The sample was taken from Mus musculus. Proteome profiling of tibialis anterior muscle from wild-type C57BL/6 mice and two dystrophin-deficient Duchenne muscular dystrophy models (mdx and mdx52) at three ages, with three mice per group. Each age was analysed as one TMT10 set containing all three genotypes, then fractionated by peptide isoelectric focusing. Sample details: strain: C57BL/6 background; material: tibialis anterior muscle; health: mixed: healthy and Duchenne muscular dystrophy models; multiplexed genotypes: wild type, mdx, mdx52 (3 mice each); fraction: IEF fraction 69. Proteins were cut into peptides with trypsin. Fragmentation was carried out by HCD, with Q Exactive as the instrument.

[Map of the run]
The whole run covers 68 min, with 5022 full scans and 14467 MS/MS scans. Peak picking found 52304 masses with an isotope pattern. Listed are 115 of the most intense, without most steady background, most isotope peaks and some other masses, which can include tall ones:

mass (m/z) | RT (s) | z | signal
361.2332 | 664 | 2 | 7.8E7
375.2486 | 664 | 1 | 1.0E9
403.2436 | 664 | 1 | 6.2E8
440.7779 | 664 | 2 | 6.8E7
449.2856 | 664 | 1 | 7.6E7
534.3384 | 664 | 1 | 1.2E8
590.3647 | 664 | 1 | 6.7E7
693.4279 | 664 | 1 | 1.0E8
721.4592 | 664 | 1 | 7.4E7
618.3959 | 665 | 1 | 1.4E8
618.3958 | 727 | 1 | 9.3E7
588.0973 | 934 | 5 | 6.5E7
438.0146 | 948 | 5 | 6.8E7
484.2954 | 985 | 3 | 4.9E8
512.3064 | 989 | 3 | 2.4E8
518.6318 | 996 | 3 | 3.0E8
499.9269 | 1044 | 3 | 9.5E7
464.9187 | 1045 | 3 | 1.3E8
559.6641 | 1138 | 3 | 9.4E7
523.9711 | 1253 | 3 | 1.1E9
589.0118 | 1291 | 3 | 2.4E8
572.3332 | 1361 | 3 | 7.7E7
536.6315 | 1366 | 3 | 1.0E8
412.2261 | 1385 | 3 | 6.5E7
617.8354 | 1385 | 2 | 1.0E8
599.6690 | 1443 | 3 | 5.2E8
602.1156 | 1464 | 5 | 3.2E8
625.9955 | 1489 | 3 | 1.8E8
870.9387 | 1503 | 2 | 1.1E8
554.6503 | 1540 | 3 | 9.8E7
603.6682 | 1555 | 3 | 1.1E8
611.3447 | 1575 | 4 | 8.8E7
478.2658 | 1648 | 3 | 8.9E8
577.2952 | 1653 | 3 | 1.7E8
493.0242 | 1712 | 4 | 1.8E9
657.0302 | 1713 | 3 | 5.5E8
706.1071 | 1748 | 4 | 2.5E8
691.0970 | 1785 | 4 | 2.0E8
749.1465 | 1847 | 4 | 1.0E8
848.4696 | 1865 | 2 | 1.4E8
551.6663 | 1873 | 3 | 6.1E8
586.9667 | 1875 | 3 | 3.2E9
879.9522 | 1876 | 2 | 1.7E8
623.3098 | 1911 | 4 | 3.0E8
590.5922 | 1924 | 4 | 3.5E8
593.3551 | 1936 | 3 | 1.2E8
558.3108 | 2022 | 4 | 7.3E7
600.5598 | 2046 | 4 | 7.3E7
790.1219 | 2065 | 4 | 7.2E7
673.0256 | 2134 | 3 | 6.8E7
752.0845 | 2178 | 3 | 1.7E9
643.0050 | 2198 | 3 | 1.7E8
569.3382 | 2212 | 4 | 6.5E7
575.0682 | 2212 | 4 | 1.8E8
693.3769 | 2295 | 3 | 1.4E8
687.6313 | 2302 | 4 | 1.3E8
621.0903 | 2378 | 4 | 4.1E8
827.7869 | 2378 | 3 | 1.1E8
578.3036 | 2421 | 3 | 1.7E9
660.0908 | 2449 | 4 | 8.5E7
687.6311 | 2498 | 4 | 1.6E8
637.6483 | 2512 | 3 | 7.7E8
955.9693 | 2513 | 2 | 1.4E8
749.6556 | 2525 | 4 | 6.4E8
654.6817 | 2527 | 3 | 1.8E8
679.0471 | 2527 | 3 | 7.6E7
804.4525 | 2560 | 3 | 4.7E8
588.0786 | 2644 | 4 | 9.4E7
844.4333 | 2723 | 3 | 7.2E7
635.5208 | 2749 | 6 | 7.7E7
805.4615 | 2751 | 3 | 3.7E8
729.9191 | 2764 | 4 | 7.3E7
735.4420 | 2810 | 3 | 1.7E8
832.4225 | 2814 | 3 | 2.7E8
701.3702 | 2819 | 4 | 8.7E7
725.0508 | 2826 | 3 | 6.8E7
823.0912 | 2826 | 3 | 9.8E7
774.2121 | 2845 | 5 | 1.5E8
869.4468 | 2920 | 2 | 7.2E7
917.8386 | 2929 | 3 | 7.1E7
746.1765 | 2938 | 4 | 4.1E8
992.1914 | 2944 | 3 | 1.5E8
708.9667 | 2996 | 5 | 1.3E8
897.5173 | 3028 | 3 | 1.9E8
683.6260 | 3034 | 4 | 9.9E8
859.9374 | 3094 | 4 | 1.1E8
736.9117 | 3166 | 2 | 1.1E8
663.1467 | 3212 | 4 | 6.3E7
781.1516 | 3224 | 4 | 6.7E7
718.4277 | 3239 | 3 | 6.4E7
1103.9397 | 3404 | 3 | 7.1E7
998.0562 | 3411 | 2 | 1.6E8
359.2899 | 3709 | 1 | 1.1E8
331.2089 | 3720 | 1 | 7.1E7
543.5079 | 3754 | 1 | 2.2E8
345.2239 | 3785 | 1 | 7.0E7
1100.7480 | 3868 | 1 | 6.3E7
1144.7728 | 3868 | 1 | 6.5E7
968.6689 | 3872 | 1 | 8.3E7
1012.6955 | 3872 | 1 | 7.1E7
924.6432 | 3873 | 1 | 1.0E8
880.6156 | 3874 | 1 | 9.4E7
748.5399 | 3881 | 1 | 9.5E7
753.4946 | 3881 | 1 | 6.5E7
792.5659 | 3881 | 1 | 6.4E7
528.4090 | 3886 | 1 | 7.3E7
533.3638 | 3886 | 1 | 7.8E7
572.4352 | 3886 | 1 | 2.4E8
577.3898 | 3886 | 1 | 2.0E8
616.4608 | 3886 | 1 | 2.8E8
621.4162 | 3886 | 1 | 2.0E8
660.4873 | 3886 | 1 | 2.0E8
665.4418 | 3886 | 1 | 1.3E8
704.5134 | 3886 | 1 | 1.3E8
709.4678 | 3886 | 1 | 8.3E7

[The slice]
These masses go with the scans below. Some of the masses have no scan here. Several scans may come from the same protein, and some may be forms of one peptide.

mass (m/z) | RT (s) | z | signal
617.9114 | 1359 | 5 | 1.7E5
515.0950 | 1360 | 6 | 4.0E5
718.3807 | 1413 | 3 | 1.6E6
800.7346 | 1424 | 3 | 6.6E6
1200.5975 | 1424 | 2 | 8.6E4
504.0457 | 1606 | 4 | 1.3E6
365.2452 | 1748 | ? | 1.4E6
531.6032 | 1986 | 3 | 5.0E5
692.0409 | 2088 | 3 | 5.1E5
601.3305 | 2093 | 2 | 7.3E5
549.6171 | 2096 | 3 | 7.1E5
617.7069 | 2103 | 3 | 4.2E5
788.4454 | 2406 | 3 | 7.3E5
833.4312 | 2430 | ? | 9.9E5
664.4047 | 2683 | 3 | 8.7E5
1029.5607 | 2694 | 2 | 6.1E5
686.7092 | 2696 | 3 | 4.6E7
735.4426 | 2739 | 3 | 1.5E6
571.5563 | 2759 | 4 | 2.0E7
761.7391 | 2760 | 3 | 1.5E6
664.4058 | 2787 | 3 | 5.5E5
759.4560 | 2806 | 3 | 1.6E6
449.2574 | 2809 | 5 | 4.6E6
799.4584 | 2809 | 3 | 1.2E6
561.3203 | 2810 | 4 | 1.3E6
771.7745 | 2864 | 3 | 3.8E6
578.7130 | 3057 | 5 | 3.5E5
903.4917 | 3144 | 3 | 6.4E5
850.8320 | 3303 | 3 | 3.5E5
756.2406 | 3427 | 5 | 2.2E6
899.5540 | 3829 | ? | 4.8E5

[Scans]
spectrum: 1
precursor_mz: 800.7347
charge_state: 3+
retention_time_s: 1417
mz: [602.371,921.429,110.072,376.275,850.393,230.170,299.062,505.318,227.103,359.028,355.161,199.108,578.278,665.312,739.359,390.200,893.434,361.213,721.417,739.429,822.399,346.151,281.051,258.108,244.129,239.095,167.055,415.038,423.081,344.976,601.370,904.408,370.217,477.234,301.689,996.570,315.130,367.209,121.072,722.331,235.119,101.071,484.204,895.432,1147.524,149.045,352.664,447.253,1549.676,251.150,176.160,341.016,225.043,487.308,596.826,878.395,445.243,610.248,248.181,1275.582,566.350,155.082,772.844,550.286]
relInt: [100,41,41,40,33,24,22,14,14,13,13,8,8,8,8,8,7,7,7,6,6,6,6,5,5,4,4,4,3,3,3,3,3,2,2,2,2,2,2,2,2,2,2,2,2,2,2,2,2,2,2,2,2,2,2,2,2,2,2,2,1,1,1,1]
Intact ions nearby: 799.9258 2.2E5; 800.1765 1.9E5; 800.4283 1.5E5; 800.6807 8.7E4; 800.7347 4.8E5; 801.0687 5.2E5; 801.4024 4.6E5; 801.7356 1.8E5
Assignment: (tmt)-C(cam)STSGQAPEQEGSLHPEK(tmt) (0.99)
Protein: Beta-taxilin (Txlnb, Q8VBT1)
Peak assignments: y3 (602.371), b7 (921.429), Imm-H (110.072), y1 (376.275), b6 (850.393), intact tag (230.170), y2 (505.318), PE internal (227.103), PEQ internal (355.161), PE-CO internal (199.108), b3 (578.278), b4 (665.312), b1 (390.200), a7 (893.434), y4-H2O 2+ (361.213), y4-H2O (721.417), y4 (739.429), a6 (822.399), EQ internal (258.108), b7-NH3 (904.408), y4 2+ (370.217), b2 (477.234), y3 2+ (301.689), y7 (996.570), QEG internal (315.130), b5 (722.331), HP internal (235.119), Imm-Q (101.071), PEQE internal (484.204), b9 (1147.524), LH internal (251.150), y2-H2O (487.308), b10 (1275.582), a3 (550.286)

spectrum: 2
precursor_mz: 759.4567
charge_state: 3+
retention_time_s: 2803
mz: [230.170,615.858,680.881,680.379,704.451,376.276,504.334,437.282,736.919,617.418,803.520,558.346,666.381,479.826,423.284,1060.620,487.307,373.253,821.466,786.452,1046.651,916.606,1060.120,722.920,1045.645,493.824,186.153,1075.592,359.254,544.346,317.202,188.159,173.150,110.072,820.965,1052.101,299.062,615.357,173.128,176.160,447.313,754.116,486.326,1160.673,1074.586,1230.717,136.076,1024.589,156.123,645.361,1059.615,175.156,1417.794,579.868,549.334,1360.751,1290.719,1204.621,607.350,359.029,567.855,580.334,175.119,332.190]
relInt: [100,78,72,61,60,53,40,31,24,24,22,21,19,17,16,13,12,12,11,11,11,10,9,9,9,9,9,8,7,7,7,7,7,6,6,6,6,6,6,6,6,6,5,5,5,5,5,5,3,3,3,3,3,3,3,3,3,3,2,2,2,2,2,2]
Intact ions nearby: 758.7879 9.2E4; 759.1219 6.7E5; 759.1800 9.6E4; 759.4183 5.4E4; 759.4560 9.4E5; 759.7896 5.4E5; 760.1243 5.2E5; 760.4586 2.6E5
Assignment: (tmt)-ALSGK(tmt)ADELSK(succ)LQK(tmt) selected as M+1 (0.35); anything else (0.65)
Peak assignments: intact tag (230.170), b8 2+ (615.858), y9 2+ (680.881), y1 (376.276), y2 (504.334), y3 (617.418), b4 (558.346), y2-NH3 (487.307), b11-NH3 2+ (821.466), y6 isotope (1046.651), y6 (1045.645), b6 2+ (493.824), y1-NH3 (359.254), b11-H2O 2+ (820.965), y2-H2O (486.326), b8 (1230.717), y8 2+ (645.361), y9 (1360.751), b8-NH3 2+ (607.350)

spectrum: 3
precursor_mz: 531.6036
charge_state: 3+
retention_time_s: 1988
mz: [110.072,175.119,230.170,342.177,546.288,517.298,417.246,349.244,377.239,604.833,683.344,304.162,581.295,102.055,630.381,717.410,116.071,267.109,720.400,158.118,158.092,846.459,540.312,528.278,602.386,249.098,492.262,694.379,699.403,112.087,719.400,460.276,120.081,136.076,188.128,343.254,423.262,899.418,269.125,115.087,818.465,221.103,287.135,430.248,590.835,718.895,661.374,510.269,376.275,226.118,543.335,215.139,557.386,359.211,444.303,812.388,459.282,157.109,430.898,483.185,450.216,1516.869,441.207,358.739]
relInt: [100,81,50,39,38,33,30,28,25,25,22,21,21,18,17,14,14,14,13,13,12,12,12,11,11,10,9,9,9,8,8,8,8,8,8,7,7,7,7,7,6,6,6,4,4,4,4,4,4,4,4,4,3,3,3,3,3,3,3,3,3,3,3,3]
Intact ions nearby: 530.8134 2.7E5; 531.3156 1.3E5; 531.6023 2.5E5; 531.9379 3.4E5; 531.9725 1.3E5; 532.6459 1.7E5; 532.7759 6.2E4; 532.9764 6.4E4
Assignment: (tmt)-FM(ox)GLSEHEIER (0.99)
Protein: Tumor necrosis factor receptor superfamily member 1A (Tnfrsf1a, P25118)
Peak assignments: Imm-H (110.072), y1 (175.119), intact tag (230.170), y5 2+ (342.177), y4 (546.288), b3-CH4SO (517.298), y3 (417.246), a1 (349.244), b1 (377.239), y5 (683.344), y2 (304.162), b3 (581.295), Imm-E (102.055), b4-CH4SO (630.381), b5-CH4SO (717.410), EH internal (267.109), y1-NH3 (158.092), b6-CH4SO (846.459), y4-H2O (528.278), EH-H2O internal (249.098), b4 (694.379), Imm-R-NH3 (112.087), b2-CH4SO (460.276), Imm-F (120.081), y7 (899.418), y2-NH3 (287.135), p-CH4SO 3+ (510.269), y6 (812.388), y1-H2O (157.109), SEHE internal (483.185), y7 2+ (450.216), y7-H2O 2+ (441.207)

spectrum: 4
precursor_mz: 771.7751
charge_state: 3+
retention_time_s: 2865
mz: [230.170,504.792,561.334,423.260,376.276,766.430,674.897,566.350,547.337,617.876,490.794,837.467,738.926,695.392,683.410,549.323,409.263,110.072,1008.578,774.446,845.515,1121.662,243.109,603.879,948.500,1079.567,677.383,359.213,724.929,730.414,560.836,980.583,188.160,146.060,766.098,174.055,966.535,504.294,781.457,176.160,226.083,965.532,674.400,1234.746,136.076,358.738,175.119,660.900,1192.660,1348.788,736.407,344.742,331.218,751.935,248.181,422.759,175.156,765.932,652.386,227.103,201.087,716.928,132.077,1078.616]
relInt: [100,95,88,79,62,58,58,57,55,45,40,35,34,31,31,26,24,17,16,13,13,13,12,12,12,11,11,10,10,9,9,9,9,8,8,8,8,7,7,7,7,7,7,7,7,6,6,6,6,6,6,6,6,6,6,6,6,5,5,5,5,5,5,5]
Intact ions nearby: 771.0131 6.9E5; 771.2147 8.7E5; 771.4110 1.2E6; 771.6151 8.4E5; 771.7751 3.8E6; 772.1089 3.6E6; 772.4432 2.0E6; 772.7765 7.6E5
Assignment: (tmt)-EK(tmt)EYLLNQAAEW(kyn)K(tmt) (0.90)
Protein: Beta-taxilin (Txlnb, Q8VBT1)
Peak assignments: intact tag (230.170), b4 2+ (504.792), b5 2+ (561.334), b3 2+ (423.260), y1 (376.276), y4 (766.430), b7 2+ (674.897), y2 (566.350), b6 2+ (617.876), y5 (837.467), b8 2+ (738.926), y3 (695.392), y2-NH3 (549.323), b4 (1008.578), b9 2+ (774.446), b3 (845.515), b5 (1121.662), NQ internal (243.109), y6-NH3 (948.500), y7 (1079.567), y3-H2O (677.383), b1 (359.213), b8-NH3 2+ (730.414), a4 (980.583), p-NH3 3+ (766.098), y6 isotope (966.535), y6 (965.532), b6 (1234.746), Imm-Y (136.076), b2 2+ (358.738), y8 (1192.660), b7 (1348.788), a1 (331.218), b9-NH3 2+ (765.932), AE internal (201.087)

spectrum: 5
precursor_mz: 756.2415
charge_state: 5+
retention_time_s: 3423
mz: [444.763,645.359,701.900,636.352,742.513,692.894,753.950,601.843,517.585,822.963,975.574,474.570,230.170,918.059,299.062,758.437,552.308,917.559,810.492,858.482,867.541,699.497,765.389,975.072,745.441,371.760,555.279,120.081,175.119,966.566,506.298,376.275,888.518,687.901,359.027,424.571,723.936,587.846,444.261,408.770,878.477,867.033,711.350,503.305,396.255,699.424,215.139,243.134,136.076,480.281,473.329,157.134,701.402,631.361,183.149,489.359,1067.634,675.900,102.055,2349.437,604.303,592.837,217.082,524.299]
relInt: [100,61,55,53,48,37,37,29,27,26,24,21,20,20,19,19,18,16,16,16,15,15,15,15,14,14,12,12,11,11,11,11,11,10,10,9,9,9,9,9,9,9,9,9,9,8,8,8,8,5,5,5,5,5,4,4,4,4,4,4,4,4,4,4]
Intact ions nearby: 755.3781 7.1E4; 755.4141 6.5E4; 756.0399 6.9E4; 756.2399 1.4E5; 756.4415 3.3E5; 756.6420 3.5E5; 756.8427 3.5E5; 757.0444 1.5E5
Assignment: (tmt)-K(tmt)EGN(deam)ASGVSLLEALDTILPPTRPTDK(tmt)PLR (0.95)
Protein: Elongation factor 1-alpha 2 (Eef1a2, P62631)
Peak assignments: b4 2+ (444.763), b9 2+ (645.359), b10 2+ (701.900), b9-H2O 2+ (636.352), y4 (742.513), b10-H2O 2+ (692.894), y11 2+ (753.950), b8 2+ (601.843), b12 2+ (822.963), y15 2+ isotope (975.574), intact tag (230.170), y14 2+ isotope (918.059), b11 2+ (758.437), b7 2+ (552.308), y14 2+ (917.559), y12 2+ (810.492), b13 2+ (858.482), y13 2+ isotope (867.541), y15 2+ (975.072), y11-NH3 2+ (745.441), y4 2+ (371.760), y1 (175.119), y15-NH3 2+ (966.566), b4 (888.518), y13 2+ (867.033), TI internal (215.139), LE internal (243.134), b5 2+ (480.281), Imm-E (102.055), b8-H2O 2+ (592.837), DT internal (217.082)

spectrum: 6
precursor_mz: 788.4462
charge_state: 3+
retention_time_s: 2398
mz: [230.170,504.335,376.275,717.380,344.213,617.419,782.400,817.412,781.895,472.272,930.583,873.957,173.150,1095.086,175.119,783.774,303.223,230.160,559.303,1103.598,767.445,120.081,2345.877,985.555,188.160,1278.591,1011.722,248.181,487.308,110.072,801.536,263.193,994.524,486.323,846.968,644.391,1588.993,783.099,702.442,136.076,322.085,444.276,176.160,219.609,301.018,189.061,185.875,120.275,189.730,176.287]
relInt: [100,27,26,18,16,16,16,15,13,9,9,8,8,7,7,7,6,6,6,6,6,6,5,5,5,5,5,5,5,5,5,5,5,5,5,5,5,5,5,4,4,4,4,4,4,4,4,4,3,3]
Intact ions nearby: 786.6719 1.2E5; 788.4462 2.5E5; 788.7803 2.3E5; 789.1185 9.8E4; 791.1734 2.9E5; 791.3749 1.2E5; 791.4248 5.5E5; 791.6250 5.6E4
Assignment: (tmt)-NQSLC(cam)EK(tmt)DEALLQK(tmt) (0.99)
Protein: Golgin subfamily A member 1 (Golga1, Q9CW79)
Peak assignments: intact tag (230.170), y2 (504.335), y1 (376.275), b8 2+ (717.380), b1 (344.213), y3 (617.419), b9 2+ isotope (782.400), b10 2+ (817.412), b9 2+ (781.895), b2 (472.272), y6 (930.583), b11 2+ (873.957), b3 (559.303), y2-NH3 (487.308), y5 (801.536), b13 2+ (994.524), y2-H2O (486.323), a2 (444.276)

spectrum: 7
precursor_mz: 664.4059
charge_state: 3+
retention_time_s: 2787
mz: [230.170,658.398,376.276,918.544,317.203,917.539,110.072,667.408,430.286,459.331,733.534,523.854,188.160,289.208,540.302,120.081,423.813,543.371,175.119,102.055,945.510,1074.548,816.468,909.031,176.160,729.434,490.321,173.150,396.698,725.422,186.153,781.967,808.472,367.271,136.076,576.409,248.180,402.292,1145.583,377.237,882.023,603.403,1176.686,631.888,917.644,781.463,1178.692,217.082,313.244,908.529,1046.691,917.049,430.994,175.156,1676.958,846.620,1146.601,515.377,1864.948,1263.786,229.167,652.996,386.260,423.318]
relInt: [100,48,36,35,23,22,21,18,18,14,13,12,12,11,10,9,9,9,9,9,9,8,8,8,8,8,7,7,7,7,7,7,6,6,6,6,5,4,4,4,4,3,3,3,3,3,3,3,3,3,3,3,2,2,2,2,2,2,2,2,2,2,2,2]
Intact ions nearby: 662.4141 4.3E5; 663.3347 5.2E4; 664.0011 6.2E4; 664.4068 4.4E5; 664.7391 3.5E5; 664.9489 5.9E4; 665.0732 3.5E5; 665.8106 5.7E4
Assignment: (tmt)-SLLDASEEAIK(tmt)K(tmt) (0.99)
Protein: Vinculin (Vcl, Q64727)
Peak assignments: intact tag (230.170), b4 (658.398), y1 (376.276), b1 (317.203), y8 2+ (667.408), b2 (430.286), y4 2+ (459.331), y2 (733.534), y5 2+ (523.854), a1 (289.208), y3 2+ (423.813), b3 (543.371), Imm-E (102.055), b7 (945.510), b8 (1074.548), b6 (816.468), b5 (729.434), b11 2+ (808.472), y2 2+ (367.271), a2 (402.292), b9 (1145.583), y7 2+ (631.888), y10 2+ (781.463), SE internal (217.082), y5 (1046.691), y3 (846.620), a3 (515.377)

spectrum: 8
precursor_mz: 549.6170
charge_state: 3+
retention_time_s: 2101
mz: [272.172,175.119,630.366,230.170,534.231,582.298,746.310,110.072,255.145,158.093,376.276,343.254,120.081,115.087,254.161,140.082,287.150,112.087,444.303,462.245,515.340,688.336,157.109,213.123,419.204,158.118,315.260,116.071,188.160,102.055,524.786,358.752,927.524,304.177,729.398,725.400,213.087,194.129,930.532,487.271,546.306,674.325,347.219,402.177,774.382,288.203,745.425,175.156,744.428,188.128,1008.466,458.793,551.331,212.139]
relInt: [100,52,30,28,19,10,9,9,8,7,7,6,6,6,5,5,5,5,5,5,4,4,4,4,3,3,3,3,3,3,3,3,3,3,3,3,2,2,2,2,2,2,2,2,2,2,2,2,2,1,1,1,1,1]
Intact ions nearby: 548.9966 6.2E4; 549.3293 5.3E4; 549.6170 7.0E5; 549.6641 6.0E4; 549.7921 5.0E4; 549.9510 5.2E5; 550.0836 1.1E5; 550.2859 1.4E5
Assignment: (tmt)-LTADFRDDPDPR (0.99)
Protein: Aspartate aminotransferase, cytoplasmic (Got1, P05201)
Peak assignments: y2 (272.172), y1 (175.119), b4 (630.366), intact tag (230.170), DFRD internal (534.231), b8 2+ (582.298), y2-NH3 (255.145), y1-NH3 (158.093), b1 (343.254), Imm-F (120.081), y2-H2O (254.161), Imm-R-NH3 (112.087), b2 (444.303), b3 (515.340), b10 2+ (688.336), y1-H2O (157.109), DFR internal (419.204), a1 (315.260), b7 2+ (524.786), FR internal (304.177), DP internal (213.087)

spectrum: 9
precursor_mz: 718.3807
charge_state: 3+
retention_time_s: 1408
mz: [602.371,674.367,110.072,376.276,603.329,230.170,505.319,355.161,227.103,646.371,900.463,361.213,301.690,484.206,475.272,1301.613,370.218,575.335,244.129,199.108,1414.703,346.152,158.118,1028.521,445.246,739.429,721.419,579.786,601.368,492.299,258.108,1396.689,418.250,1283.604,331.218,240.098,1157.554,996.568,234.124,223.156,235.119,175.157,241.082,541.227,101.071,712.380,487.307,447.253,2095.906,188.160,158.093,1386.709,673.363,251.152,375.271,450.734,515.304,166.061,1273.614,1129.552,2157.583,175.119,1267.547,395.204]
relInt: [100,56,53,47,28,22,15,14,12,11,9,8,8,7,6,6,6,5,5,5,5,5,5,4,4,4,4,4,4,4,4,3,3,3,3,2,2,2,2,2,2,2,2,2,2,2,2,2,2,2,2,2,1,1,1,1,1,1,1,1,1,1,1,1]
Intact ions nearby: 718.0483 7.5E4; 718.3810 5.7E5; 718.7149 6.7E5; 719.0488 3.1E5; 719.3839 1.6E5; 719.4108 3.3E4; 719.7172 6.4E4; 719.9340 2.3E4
Against scan 1, the neutral mass is about 247.06 Da lighter. Shared peaks include scan 1's y1, y2, y3, y3 2+, y4, y4 2+ and y7. Shifted by that mass: that scan's b3 to 331.218 (b1 here), b4 to 418.250 (b2 here), b5 to 475.272 (b3 here), b6 to 603.329 (b4 here), b7 to 674.367 (b5 here).
Assignment: (tmt)-TSGQAPEQEGSLHPEK(tmt) (0.99)
Protein: Beta-taxilin (Txlnb, Q8VBT1)
Peak assignments: y3 (602.371), b5 (674.367), Imm-H (110.072), y1 (376.276), b4 (603.329), intact tag (230.170), y2 (505.319), PEQ internal (355.161), PE internal (227.103), a5 (646.371), b7 (900.463), y4-H2O 2+ (361.213), y3 2+ (301.690), PEQE internal (484.206), b3 (475.272), b11 (1301.613), y4 2+ (370.218), a4 (575.335), PE-CO internal (199.108), b12 (1414.703), b8 (1028.521), y4 (739.429), y4-H2O (721.419), EQ internal (258.108), b12-H2O (1396.689), b2 (418.250), b11-H2O (1283.604), b1 (331.218), EQ-H2O internal (240.098), b9 (1157.554), y7 (996.568), LH-CO internal (223.156), HP internal (235.119), PEQEG internal (541.227), Imm-Q (101.071), p-H2O 3+ (712.380), y2-H2O (487.307), a12 (1386.709), LH internal (251.152), a11 (1273.614), GSLH internal (395.204)

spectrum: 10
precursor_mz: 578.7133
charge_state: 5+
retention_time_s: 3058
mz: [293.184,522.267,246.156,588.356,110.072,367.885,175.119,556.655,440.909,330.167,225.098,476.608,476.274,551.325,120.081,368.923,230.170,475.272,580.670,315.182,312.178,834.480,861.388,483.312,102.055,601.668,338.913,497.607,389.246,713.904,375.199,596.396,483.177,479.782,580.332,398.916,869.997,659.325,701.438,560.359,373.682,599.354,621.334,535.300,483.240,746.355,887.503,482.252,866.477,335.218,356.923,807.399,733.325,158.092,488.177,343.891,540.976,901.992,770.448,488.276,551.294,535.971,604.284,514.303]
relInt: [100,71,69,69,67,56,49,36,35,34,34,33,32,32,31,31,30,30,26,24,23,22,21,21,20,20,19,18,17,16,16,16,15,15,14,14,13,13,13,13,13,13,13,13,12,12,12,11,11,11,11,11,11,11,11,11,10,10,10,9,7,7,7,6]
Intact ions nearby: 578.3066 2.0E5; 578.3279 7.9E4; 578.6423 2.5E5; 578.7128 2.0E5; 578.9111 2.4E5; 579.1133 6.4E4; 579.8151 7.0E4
Assignment: (tmt)-RQN(deam)K(tmt)DLM(ox)ELQALIDSHFEAR (0.75); (tmt)-RQ(deam)NK(tmt)DLM(ox)ELQALIDSHFEAR (0.15); (tmt)-R(cit)QNK(tmt)DLM(ox)ELQALIDSHFEAR (0.05)
The peaks do not settle the modification site.
Protein: Troponin T, fast skeletal muscle (Tnnt3, Q9QZ47)
Peak assignments (best match): y4 (522.267), y2 (246.156), Imm-H (110.072), b5 3+ (367.885), y1 (175.119), y5 2+ (330.167), SH internal (225.098), b5 2+ (551.325), Imm-F (120.081), intact tag (230.170), b3 2+ (315.182), y7 (861.388), Imm-E (102.055), b11 3+ (601.668), b8 3+ (497.607), y3 (375.199), y5 (659.325), y6 2+ (373.682), b6-NH3 2+ (599.354), b9 3+ (535.300), y6 (746.355), b10 2+ (866.477), y1-NH3 (158.092), b11 2+ (901.992)

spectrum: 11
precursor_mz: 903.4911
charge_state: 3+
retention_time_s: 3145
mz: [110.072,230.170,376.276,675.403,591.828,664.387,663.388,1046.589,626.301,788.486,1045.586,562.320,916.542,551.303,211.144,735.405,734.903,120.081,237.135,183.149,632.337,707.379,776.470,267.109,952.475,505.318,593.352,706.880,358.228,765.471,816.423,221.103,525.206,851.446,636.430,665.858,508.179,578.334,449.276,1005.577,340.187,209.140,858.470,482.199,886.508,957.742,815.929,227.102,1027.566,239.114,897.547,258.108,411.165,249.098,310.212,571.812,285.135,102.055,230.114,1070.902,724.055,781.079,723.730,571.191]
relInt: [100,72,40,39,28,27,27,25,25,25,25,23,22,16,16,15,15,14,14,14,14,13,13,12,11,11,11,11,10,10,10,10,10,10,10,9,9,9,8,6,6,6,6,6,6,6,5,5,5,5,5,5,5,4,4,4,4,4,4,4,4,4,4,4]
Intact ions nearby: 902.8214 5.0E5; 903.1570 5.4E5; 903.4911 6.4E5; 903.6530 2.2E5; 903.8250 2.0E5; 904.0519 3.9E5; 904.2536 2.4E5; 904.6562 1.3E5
Assignment: (tmt)-QGFLLQEHFTAEATQLASEK(tmt) selected as M+2 (0.99)
Protein: Protein mono-ADP-ribosyltransferase PARP4 (Parp4, E9PYK3)
Peak assignments: Imm-H (110.072), intact tag (230.170), y1 (376.276), b4 (675.403), b8 2+ (591.828), y4 isotope (664.387), y4 (663.388), b7 isotope (1046.589), b5 (788.486), b7 (1045.586), b3 (562.320), b6 (916.542), Imm-F (120.081), b10-NH3 2+ (707.379), y5 (776.470), EH internal (267.109), y2 (505.318), b10-H2O 2+ (706.880), b1 (358.228), b13 2+ (851.446), y7 (1005.577), b12 2+ (815.929), EH-CO internal (239.114), QE internal (258.108), EH-H2O internal (249.098), HF internal (285.135), Imm-E (102.055), TQ internal (230.114)

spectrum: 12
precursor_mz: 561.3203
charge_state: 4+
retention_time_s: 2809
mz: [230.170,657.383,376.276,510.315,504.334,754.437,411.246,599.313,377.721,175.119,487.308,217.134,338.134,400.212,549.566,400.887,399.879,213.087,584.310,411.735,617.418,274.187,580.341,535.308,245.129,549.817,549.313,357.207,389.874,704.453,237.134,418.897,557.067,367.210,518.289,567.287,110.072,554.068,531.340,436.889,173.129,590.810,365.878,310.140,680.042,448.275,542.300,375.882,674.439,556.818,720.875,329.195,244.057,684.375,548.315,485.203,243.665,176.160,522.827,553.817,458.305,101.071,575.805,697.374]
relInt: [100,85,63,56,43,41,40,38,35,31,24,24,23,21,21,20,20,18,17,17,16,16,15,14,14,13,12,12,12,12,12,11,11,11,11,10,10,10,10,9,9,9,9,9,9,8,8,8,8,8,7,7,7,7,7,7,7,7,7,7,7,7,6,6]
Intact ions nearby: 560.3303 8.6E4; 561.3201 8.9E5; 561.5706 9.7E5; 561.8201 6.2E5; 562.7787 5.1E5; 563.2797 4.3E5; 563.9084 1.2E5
Assignment: (tmt)-SK(tmt)QLEDELVSLQK(tmt), carrying a calcium ion in place of two protons (+37.947 Da) at an undetermined site (0.90)
Protein: Tropomyosin alpha-1 chain (Tpm1, P58771)
Peak assignments: intact tag (230.170), y1 (376.276), y2 (504.334), y2-NH3 (487.308), y3 (617.418), b6 2+ (580.341), y4 (704.453), p-NH3 4+ (557.067), y8-H2O 2+ (590.810), y7 2+ (542.300), p-H2O 4+ (556.818), y10 2+ (720.875), b5 2+ (522.827), b4 2+ (458.305), Imm-Q (101.071)

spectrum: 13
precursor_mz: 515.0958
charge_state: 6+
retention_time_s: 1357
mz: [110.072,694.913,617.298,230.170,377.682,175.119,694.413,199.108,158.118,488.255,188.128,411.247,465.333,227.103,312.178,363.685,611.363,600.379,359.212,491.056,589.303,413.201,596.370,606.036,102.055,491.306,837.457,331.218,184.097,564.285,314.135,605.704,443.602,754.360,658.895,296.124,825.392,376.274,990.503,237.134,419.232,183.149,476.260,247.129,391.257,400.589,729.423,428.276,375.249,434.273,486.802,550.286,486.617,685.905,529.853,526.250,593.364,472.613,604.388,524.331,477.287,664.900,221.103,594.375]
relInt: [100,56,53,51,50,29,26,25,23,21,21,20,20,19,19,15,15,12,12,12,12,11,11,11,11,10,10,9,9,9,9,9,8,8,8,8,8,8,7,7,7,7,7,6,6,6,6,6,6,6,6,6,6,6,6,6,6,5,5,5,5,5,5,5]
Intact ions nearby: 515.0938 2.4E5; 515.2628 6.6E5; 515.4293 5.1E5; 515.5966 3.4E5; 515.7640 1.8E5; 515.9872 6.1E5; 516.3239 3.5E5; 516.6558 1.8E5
Assignment: (tmt)-EEEHAPEPIVHREEEHAPESIVHR (0.99)
Protein: a variant or close relative of Cardiomyopathy-associated protein 5 (Cmya5, Q70KF4)
Peak assignments: Imm-H (110.072), b3 (617.298), intact tag (230.170), b4 2+ (377.682), y1 (175.119), PE-CO internal (199.108), b2 (488.255), y3 (411.247), PE internal (227.103), y2 (312.178), y5 (611.363), b1 (359.212), a3 (589.303), b5 2+ (413.201), Imm-E (102.055), y7 (837.457), a1 (331.218), PES internal (314.135), b4 (754.360), PES-H2O internal (296.124), b5 (825.392), VH internal (237.134), y7 2+ (419.232), b7 2+ (526.250), y4 (524.331)

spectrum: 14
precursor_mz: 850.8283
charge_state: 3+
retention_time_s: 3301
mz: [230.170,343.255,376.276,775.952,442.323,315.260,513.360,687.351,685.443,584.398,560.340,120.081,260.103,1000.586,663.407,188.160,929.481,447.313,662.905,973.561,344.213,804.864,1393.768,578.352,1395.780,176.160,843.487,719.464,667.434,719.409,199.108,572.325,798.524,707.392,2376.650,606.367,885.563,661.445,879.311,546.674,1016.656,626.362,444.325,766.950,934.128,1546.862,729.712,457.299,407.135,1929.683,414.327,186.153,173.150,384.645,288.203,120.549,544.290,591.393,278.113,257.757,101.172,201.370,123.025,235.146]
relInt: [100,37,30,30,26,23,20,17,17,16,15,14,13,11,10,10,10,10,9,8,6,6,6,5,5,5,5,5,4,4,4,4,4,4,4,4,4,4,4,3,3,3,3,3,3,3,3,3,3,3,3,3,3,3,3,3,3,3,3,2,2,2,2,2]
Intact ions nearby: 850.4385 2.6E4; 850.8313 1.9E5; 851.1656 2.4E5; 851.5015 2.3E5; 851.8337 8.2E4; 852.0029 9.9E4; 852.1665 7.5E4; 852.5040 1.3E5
Assignment: (tmt)-IVAATLSDPELFK(tmt)EW(ox)K(tmt) (0.90)
Protein: Aspartate aminotransferase, cytoplasmic (Got1, P05201)
Peak assignments: intact tag (230.170), b1 (343.255), y1 (376.276), y8 2+ (775.952), b2 (442.323), a1 (315.260), b3 (513.360), b5 (685.443), b4 (584.398), y2-H2O (560.340), Imm-F (120.081), b8 (1000.586), y6 2+ isotope (663.407), y6 2+ (662.905), PELFK(tmt)E internal (973.561), y2 (578.352), b5-H2O (667.434), b6 (798.524), y3 (707.392), y5 2+ (606.367), b7 (885.563), y8-H2O 2+ (766.950), a2 (414.327)

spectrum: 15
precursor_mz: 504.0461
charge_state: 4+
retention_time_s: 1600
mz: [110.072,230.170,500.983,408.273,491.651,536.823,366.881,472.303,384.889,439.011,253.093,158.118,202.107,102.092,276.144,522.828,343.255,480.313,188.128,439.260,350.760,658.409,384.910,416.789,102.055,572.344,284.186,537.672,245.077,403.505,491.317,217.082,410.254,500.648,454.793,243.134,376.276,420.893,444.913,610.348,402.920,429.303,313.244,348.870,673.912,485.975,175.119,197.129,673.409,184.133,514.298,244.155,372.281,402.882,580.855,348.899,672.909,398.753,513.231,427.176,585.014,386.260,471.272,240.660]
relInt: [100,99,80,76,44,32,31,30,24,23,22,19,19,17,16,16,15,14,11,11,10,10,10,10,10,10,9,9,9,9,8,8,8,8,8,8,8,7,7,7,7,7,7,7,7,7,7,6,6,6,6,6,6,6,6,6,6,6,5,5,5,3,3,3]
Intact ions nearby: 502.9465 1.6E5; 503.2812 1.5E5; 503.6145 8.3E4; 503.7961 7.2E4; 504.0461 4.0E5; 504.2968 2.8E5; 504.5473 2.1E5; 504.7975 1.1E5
Assignment: (tmt)-LK(tmt)DQEAK(tmt)HDEL (0.99)
Protein: Peptidyl-prolyl cis-trans isomerase FKBP9 (Fkbp9, Q9Z247)
Peak assignments: Imm-H (110.072), intact tag (230.170), b7 3+ (500.983), b3 2+ (408.273), b5 2+ (536.823), b4 2+ (472.303), b1 (343.255), b2 2+ (350.760), Imm-E (102.055), b6 2+ (572.344), y2-H2O (243.134), K(tmt)HD internal (610.348), y4 (513.231), b9 3+ (585.014)

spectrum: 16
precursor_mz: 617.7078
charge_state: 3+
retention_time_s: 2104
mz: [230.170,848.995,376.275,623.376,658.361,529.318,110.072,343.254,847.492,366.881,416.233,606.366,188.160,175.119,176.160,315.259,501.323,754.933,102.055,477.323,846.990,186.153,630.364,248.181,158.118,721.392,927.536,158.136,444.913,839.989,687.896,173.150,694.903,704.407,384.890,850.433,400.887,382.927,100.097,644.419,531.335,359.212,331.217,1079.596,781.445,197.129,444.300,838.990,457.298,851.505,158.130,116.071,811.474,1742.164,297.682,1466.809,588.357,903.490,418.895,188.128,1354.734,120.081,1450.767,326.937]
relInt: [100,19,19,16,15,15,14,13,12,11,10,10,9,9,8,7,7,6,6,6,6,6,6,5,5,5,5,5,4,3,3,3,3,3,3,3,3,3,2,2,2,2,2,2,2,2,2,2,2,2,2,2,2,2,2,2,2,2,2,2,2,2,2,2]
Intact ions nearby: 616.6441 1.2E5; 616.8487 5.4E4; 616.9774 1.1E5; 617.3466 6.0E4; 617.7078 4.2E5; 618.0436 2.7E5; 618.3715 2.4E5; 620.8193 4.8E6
Assignment: (tmt)-ITSLK(tmt)EN(deam)ETK(tmt) (0.99)
Protein: a variant or close relative of Cardiomyopathy-associated protein 5 (Cmya5, Q70KF4)
Peak assignments: intact tag (230.170), y1 (376.275), b7 2+ (623.376), b1 (343.254), y3 (606.366), a1 (315.259), y9 2+ (754.933), Imm-E (102.055), y2 (477.323), y4 (721.392), b8 2+ (687.896), y8 2+ (704.407), y5 (850.433), b4 (644.419), b3 (531.335), b2 (444.300), y3-H2O (588.357)

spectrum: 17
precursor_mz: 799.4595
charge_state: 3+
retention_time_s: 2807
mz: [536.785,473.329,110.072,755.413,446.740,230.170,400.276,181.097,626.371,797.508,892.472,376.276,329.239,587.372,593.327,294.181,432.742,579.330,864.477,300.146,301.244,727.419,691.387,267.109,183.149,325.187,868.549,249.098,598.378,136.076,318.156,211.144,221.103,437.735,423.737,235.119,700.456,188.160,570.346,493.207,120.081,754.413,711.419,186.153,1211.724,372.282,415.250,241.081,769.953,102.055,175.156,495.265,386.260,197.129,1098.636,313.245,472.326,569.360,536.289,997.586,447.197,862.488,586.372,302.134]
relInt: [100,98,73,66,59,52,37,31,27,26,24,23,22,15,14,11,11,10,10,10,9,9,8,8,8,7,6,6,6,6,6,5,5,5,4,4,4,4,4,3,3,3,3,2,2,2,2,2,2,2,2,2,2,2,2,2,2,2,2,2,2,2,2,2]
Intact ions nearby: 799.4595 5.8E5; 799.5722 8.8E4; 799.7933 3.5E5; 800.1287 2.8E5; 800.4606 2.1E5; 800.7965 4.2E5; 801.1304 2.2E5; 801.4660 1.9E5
Assignment: (tmt)-VAPEEHPT(-h2o)LLTEAPLNPK(tmt) (0.90)
Protein: Actin, alpha skeletal muscle (Acta1, P68134) (or a close relative)
Peak assignments: b8 2+ (536.785), y2 (473.329), Imm-H (110.072), b5 (755.413), b6 2+ (446.740), intact tag (230.170), b2 (400.276), PT(-h2o) internal (181.097), b4 (626.371), y5 (797.508), b6 (892.472), y1 (376.276), b1 (329.239), y3 (587.372), b9 2+ (593.327), PT(-h2o)L internal (294.181), a6 (864.477), HPT(-h2o)-H2O internal (300.146), a1 (301.244), a5 (727.419), b11-H2O 2+ (691.387), EH internal (267.109), PL-CO internal (183.149), PLN internal (325.187), y6 (868.549), EH-H2O internal (249.098), a4 (598.378), HPT(-h2o) internal (318.156), PL internal (211.144), b6-H2O 2+ (437.735), HP internal (235.119), y4 (700.456), y3-NH3 (570.346), PEEH internal (493.207), y9 (1211.724), a2 (372.282), Imm-E (102.055), b7 2+ (495.265), T(-h2o)L internal (197.129), y8 (1098.636), y3-H2O (569.360), y7 (997.586), EHPT(-h2o) internal (447.197), TEA internal (302.134)

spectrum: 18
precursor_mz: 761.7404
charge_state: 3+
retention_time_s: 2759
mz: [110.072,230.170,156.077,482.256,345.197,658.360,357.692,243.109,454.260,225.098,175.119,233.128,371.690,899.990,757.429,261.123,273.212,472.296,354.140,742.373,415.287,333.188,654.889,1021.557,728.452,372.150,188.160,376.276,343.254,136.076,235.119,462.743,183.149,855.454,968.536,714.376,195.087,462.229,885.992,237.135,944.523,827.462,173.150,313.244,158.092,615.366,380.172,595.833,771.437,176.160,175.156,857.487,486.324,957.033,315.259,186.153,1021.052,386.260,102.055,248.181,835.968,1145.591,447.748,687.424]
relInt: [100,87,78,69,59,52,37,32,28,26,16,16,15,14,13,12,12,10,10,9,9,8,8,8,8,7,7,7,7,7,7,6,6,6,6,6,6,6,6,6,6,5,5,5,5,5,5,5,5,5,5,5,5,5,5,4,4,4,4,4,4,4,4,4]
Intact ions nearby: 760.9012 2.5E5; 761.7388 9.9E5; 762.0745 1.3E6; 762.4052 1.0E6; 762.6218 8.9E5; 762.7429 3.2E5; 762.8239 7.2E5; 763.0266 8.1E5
Assignment: (tmt)-DHPYISEIK(tmt)QEIESH (0.99)
Protein: N-lysine methyltransferase SMYD2 (Smyd2, Q8R5A0)
Peak assignments: Imm-H (110.072), intact tag (230.170), y1 (156.077), b2 (482.256), b1 (345.197), y2 (243.109), a2 (454.260), y2-H2O (225.098), PY-CO internal (233.128), b4 2+ (371.690), b11 2+ (899.990), PY internal (261.123), y3-H2O (354.140), b4 (742.373), b13 2+ isotope (1021.557), EIK(tmt)Q internal (728.452), y3 (372.150), Imm-Y (136.076), HP internal (235.119), b6-H2O 2+ (462.743), b5 (855.454), a4 (714.376), a5 (827.462), K(tmt)QE internal (615.366), b9 2+ (771.437), K(tmt)Q internal (486.324), b13 2+ (1021.052), Imm-E (102.055), SEIK(tmt) internal (687.424)

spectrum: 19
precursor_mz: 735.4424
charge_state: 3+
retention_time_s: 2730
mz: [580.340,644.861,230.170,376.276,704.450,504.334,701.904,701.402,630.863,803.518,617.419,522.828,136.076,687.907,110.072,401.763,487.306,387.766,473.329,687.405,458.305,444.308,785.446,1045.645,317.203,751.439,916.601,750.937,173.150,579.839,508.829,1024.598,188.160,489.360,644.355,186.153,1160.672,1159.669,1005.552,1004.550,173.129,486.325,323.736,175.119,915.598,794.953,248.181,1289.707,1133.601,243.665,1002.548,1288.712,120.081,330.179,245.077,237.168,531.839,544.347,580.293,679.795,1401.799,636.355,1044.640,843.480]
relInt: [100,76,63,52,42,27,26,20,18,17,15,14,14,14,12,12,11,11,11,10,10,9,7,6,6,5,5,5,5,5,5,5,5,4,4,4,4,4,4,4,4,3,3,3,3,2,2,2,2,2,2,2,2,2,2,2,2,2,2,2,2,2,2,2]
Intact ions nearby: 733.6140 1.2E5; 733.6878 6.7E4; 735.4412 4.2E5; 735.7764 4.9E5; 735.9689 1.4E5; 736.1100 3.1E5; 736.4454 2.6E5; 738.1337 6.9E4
Compared with scan 12, the neutral mass is about 37.95 Da lighter. Recurring here: scan 12's b4 2+, b5 2+, b6 2+, y1, y2, y3 and y4. Moved by the same mass, divided by the ion's charge: that scan's y10 2+ to 701.904.
Assignment: (tmt)-SK(tmt)QLEDELVSLQK(tmt) (0.99)
Protein: Tropomyosin alpha-1 chain (Tpm1, P58771)
Peak assignments: b6 2+ (580.340), b7 2+ (644.861), intact tag (230.170), y1 (376.276), y4 (704.450), y2 (504.334), y10 2+ (701.904), b8 2+ (701.402), y5 (803.518), y3 (617.419), b5 2+ (522.828), b3 2+ (401.763), y2-NH3 (487.306), b4 2+ (458.305), b10-H2O 2+ (785.446), y7 (1045.645), b1 (317.203), b9 2+ isotope (751.439), y6 (916.601), b9 2+ (750.937), y8 (1160.672), b6 (1159.669), y2-H2O (486.325), b4 (915.598), y9 (1289.707), b7 (1288.712), ED internal (245.077), b8 (1401.799), b5 (1044.640)

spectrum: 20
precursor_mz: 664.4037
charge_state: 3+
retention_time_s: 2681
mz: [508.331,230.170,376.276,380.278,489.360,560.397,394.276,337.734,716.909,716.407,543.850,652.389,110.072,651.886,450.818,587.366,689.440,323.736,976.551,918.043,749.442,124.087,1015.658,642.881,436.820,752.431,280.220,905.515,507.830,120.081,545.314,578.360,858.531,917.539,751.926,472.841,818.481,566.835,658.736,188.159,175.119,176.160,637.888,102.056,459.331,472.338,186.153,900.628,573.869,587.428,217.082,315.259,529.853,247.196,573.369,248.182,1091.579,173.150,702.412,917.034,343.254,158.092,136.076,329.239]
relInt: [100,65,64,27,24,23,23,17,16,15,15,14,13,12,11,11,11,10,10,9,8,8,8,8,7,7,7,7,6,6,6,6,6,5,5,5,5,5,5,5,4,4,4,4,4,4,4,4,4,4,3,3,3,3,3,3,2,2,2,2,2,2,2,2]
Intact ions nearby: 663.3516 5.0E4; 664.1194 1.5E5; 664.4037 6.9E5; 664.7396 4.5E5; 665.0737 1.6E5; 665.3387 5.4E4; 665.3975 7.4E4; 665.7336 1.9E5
Assignment: (tmt)-K(tmt)SLLDASEEAIK(tmt) (0.99)
Protein: Vinculin (Vcl, Q64727)
Peak assignments: b5 2+ (508.331), intact tag (230.170), y1 (376.276), y2 (489.360), y3 (560.397), b3 2+ (394.276), b2 2+ (337.734), b9 2+ isotope (716.909), b9 2+ (716.407), b6 2+ (543.850), b8 2+ isotope (652.389), b8 2+ (651.886), b4 2+ (450.818), b7 2+ (587.366), y4 (689.440), y7 (976.551), b5 (1015.658), b8-H2O 2+ (642.881), b10 2+ isotope (752.431), y6 (905.515), b7-H2O 2+ (578.360), b10 2+ (751.926), y5 (818.481), p-NH3 3+ (658.736), Imm-E (102.056), y2-NH3 (472.338), b4 (900.628), b1 (587.428), SE internal (217.082), y8 (1091.579)

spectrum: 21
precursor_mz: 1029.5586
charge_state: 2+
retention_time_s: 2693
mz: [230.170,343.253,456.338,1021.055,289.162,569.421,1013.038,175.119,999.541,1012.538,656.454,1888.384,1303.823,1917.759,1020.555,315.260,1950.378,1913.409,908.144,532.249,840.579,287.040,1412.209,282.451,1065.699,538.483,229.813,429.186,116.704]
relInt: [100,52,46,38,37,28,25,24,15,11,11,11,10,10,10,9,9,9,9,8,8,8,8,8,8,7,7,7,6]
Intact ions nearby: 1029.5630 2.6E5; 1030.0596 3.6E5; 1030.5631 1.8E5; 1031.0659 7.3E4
Assignment: (tmt)-ILISLATGNREEGGENR (0.99)
Protein: Annexin A6 (Anxa6, P14824)
Peak assignments: intact tag (230.170), b1 (343.253), b2 (456.338), p-NH3 2+ (1021.055), y2 (289.162), b3 (569.421), y1 (175.119), b4 (656.454), p-H2O 2+ (1020.555), a1 (315.260), y5 (532.249), b6 (840.579)

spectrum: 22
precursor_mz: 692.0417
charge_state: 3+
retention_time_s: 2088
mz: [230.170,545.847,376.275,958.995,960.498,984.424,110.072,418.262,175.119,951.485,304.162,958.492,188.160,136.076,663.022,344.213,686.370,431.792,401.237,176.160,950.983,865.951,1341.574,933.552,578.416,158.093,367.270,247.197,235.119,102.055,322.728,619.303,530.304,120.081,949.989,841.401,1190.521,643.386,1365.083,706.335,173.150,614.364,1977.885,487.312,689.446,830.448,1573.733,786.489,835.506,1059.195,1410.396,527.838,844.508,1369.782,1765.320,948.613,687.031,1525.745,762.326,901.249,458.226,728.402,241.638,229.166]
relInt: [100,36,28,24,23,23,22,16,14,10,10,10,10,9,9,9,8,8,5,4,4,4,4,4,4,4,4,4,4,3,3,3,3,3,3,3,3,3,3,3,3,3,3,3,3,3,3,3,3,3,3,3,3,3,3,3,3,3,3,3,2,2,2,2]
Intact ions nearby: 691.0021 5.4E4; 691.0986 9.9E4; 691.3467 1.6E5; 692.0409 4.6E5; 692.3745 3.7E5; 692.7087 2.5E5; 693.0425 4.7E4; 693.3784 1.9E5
Assignment: (tmt)-NGW(diox)SYDVEEK(tmt)K(tmt) (0.90)
Protein: NADH dehydrogenase [ubiquinone] iron-sulfur protein 4, mitochondrial (Ndufs4, Q9CXZ1)
Peak assignments: intact tag (230.170), y5 2+ (545.847), y1 (376.275), b6 (984.424), Imm-Y (136.076), b1 (344.213), p-NH3 3+ (686.370), y3 2+ (431.792), b2 (401.237), y10 2+ (865.951), b9 (1341.574), y2 2+ (367.270), Imm-E (102.055), b3 (619.303), b10-NH3 2+ (841.401), b4 (706.335), y4-H2O 2+ (487.312), y8 2+ (728.402)

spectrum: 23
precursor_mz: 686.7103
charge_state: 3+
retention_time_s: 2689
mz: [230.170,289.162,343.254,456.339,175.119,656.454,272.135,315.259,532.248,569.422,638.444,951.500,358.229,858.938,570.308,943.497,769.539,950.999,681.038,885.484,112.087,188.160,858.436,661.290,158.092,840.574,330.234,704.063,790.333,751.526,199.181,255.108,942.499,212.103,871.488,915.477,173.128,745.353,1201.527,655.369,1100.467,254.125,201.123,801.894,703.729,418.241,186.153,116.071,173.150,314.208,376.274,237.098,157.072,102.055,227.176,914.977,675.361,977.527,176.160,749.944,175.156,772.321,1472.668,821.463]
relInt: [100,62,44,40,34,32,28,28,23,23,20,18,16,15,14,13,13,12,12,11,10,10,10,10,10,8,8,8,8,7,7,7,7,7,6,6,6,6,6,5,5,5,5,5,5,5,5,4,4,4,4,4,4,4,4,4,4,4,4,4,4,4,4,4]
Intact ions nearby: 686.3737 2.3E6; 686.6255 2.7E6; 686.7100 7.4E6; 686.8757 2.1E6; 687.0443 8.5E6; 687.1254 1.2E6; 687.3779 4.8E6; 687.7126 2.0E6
The same neutral mass as scan 21, in a different charge state and at about the same time. Recurring here: that scan's b1, b2, b3, b4, b6, y1, y2 and y5.
Assignment: (tmt)-ILISLATGNREEGGENR (0.99)
Protein: Annexin A6 (Anxa6, P14824)
Peak assignments: intact tag (230.170), y2 (289.162), b1 (343.254), b2 (456.339), y1 (175.119), b4 (656.454), y2-NH3 (272.135), a1 (315.259), y5 (532.248), b3 (569.422), b4-H2O (638.444), y16 2+ isotope (858.938), b5 (769.539), p-NH3 3+ (681.038), b15 2+ (885.484), Imm-R-NH3 (112.087), y16 2+ (858.436), y6 (661.290), y1-NH3 (158.092), b6 (840.574), y7 (790.333), b5-H2O (751.526), LI-CO internal (199.181), b16 2+ (942.499), IS-CO internal (173.128), y14 2+ (745.353), y11-NH3 (1201.527), y10-NH3 (1100.467), IS internal (201.123), y15 2+ (801.894), LIS internal (314.208), Imm-E (102.055), LI internal (227.176), y7-H2O (772.321), y14-NH3 (1472.668)

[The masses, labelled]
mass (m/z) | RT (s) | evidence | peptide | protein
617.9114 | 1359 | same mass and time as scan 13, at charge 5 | (tmt)-EEEHAPEPIVHREEEHAPESIVHR | a variant or close relative of Cmya5
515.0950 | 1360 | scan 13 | (tmt)-EEEHAPEPIVHREEEHAPESIVHR | a variant or close relative of Cmya5
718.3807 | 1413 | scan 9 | (tmt)-TSGQAPEQEGSLHPEK(tmt) | Txlnb
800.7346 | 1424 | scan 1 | (tmt)-C(cam)STSGQAPEQEGSLHPEK(tmt) | Txlnb
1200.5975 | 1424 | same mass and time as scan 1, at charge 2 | (tmt)-C(cam)STSGQAPEQEGSLHPEK(tmt) | Txlnb
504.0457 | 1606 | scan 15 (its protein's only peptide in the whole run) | (tmt)-LK(tmt)DQEAK(tmt)HDEL | Fkbp9 (rests on one peptide)
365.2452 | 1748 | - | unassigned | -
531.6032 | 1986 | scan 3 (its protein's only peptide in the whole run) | (tmt)-FM(ox)GLSEHEIER | Tnfrsf1a (rests on one peptide)
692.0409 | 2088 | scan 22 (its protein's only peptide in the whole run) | (tmt)-NGW(diox)SYDVEEK(tmt)K(tmt) | Ndufs4 (rests on one peptide)
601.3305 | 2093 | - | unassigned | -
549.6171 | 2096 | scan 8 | (tmt)-LTADFRDDPDPR | Got1
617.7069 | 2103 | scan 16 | (tmt)-ITSLK(tmt)EN(deam)ETK(tmt) | a variant or close relative of Cmya5
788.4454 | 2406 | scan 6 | (tmt)-NQSLC(cam)EK(tmt)DEALLQK(tmt) | Golga1
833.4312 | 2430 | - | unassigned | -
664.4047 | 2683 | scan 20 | (tmt)-K(tmt)SLLDASEEAIK(tmt) | Vcl
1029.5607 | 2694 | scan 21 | (tmt)-ILISLATGNREEGGENR | Anxa6
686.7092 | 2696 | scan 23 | (tmt)-ILISLATGNREEGGENR | Anxa6
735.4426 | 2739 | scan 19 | (tmt)-SK(tmt)QLEDELVSLQK(tmt) | Tpm1
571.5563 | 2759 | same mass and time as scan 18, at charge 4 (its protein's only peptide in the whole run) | (tmt)-DHPYISEIK(tmt)QEIESH | Smyd2 (rests on one peptide)
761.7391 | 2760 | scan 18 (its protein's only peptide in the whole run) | (tmt)-DHPYISEIK(tmt)QEIESH | Smyd2 (rests on one peptide)
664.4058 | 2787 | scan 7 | (tmt)-SLLDASEEAIK(tmt)K(tmt) | Vcl
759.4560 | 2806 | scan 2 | (tmt)-ALSGK(tmt)ADELSK(succ)LQK(tmt) selected as M+1 (only a guess) | -
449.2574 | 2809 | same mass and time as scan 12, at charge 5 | (tmt)-SK(tmt)QLEDELVSLQK(tmt) and a calcium ion in place of two protons (+37.947 Da), position not fixed by the fragments | Tpm1
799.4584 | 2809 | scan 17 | (tmt)-VAPEEHPT(-h2o)LLTEAPLNPK(tmt) | Acta1 (or a close relative)
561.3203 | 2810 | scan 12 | (tmt)-SK(tmt)QLEDELVSLQK(tmt) + a calcium ion in place of two protons (+37.947 Da) (site open) | Tpm1
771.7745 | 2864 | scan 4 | (tmt)-EK(tmt)EYLLNQAAEW(kyn)K(tmt) | Txlnb
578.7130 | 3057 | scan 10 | (tmt)-RQN(deam)K(tmt)DLM(ox)ELQALIDSHFEAR (site uncertain) | Tnnt3
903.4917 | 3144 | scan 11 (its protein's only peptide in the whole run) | (tmt)-QGFLLQEHFTAEATQLASEK(tmt) selected as M+2 | Parp4 (rests on one peptide)
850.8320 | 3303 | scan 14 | (tmt)-IVAATLSDPELFK(tmt)EW(ox)K(tmt) | Got1
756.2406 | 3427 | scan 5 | (tmt)-K(tmt)EGN(deam)ASGVSLLEALDTILPPTRPTDK(tmt)PLR | Eef1a2
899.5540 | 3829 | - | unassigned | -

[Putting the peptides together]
- Scans 1, 4 and 9: 3 peptides of Beta-taxilin (Txlnb, Q8VBT1). These scans cover residues 36-53 and 334-346 of its 685 residues.
- Scans 7 and 20: 2 peptides of Vinculin (Vcl, Q64727). These scans cover residues 720-732 of its 1066 residues.
- Scans 8 and 14: 2 peptides of Aspartate aminotransferase, cytoplasmic (Got1, P05201). These scans cover residues 21-32 and 306-321 of its 413 residues.
- Scans 13 and 16: 2 peptides of Cardiomyopathy-associated protein 5 (Cmya5, Q70KF4) or of its close relatives.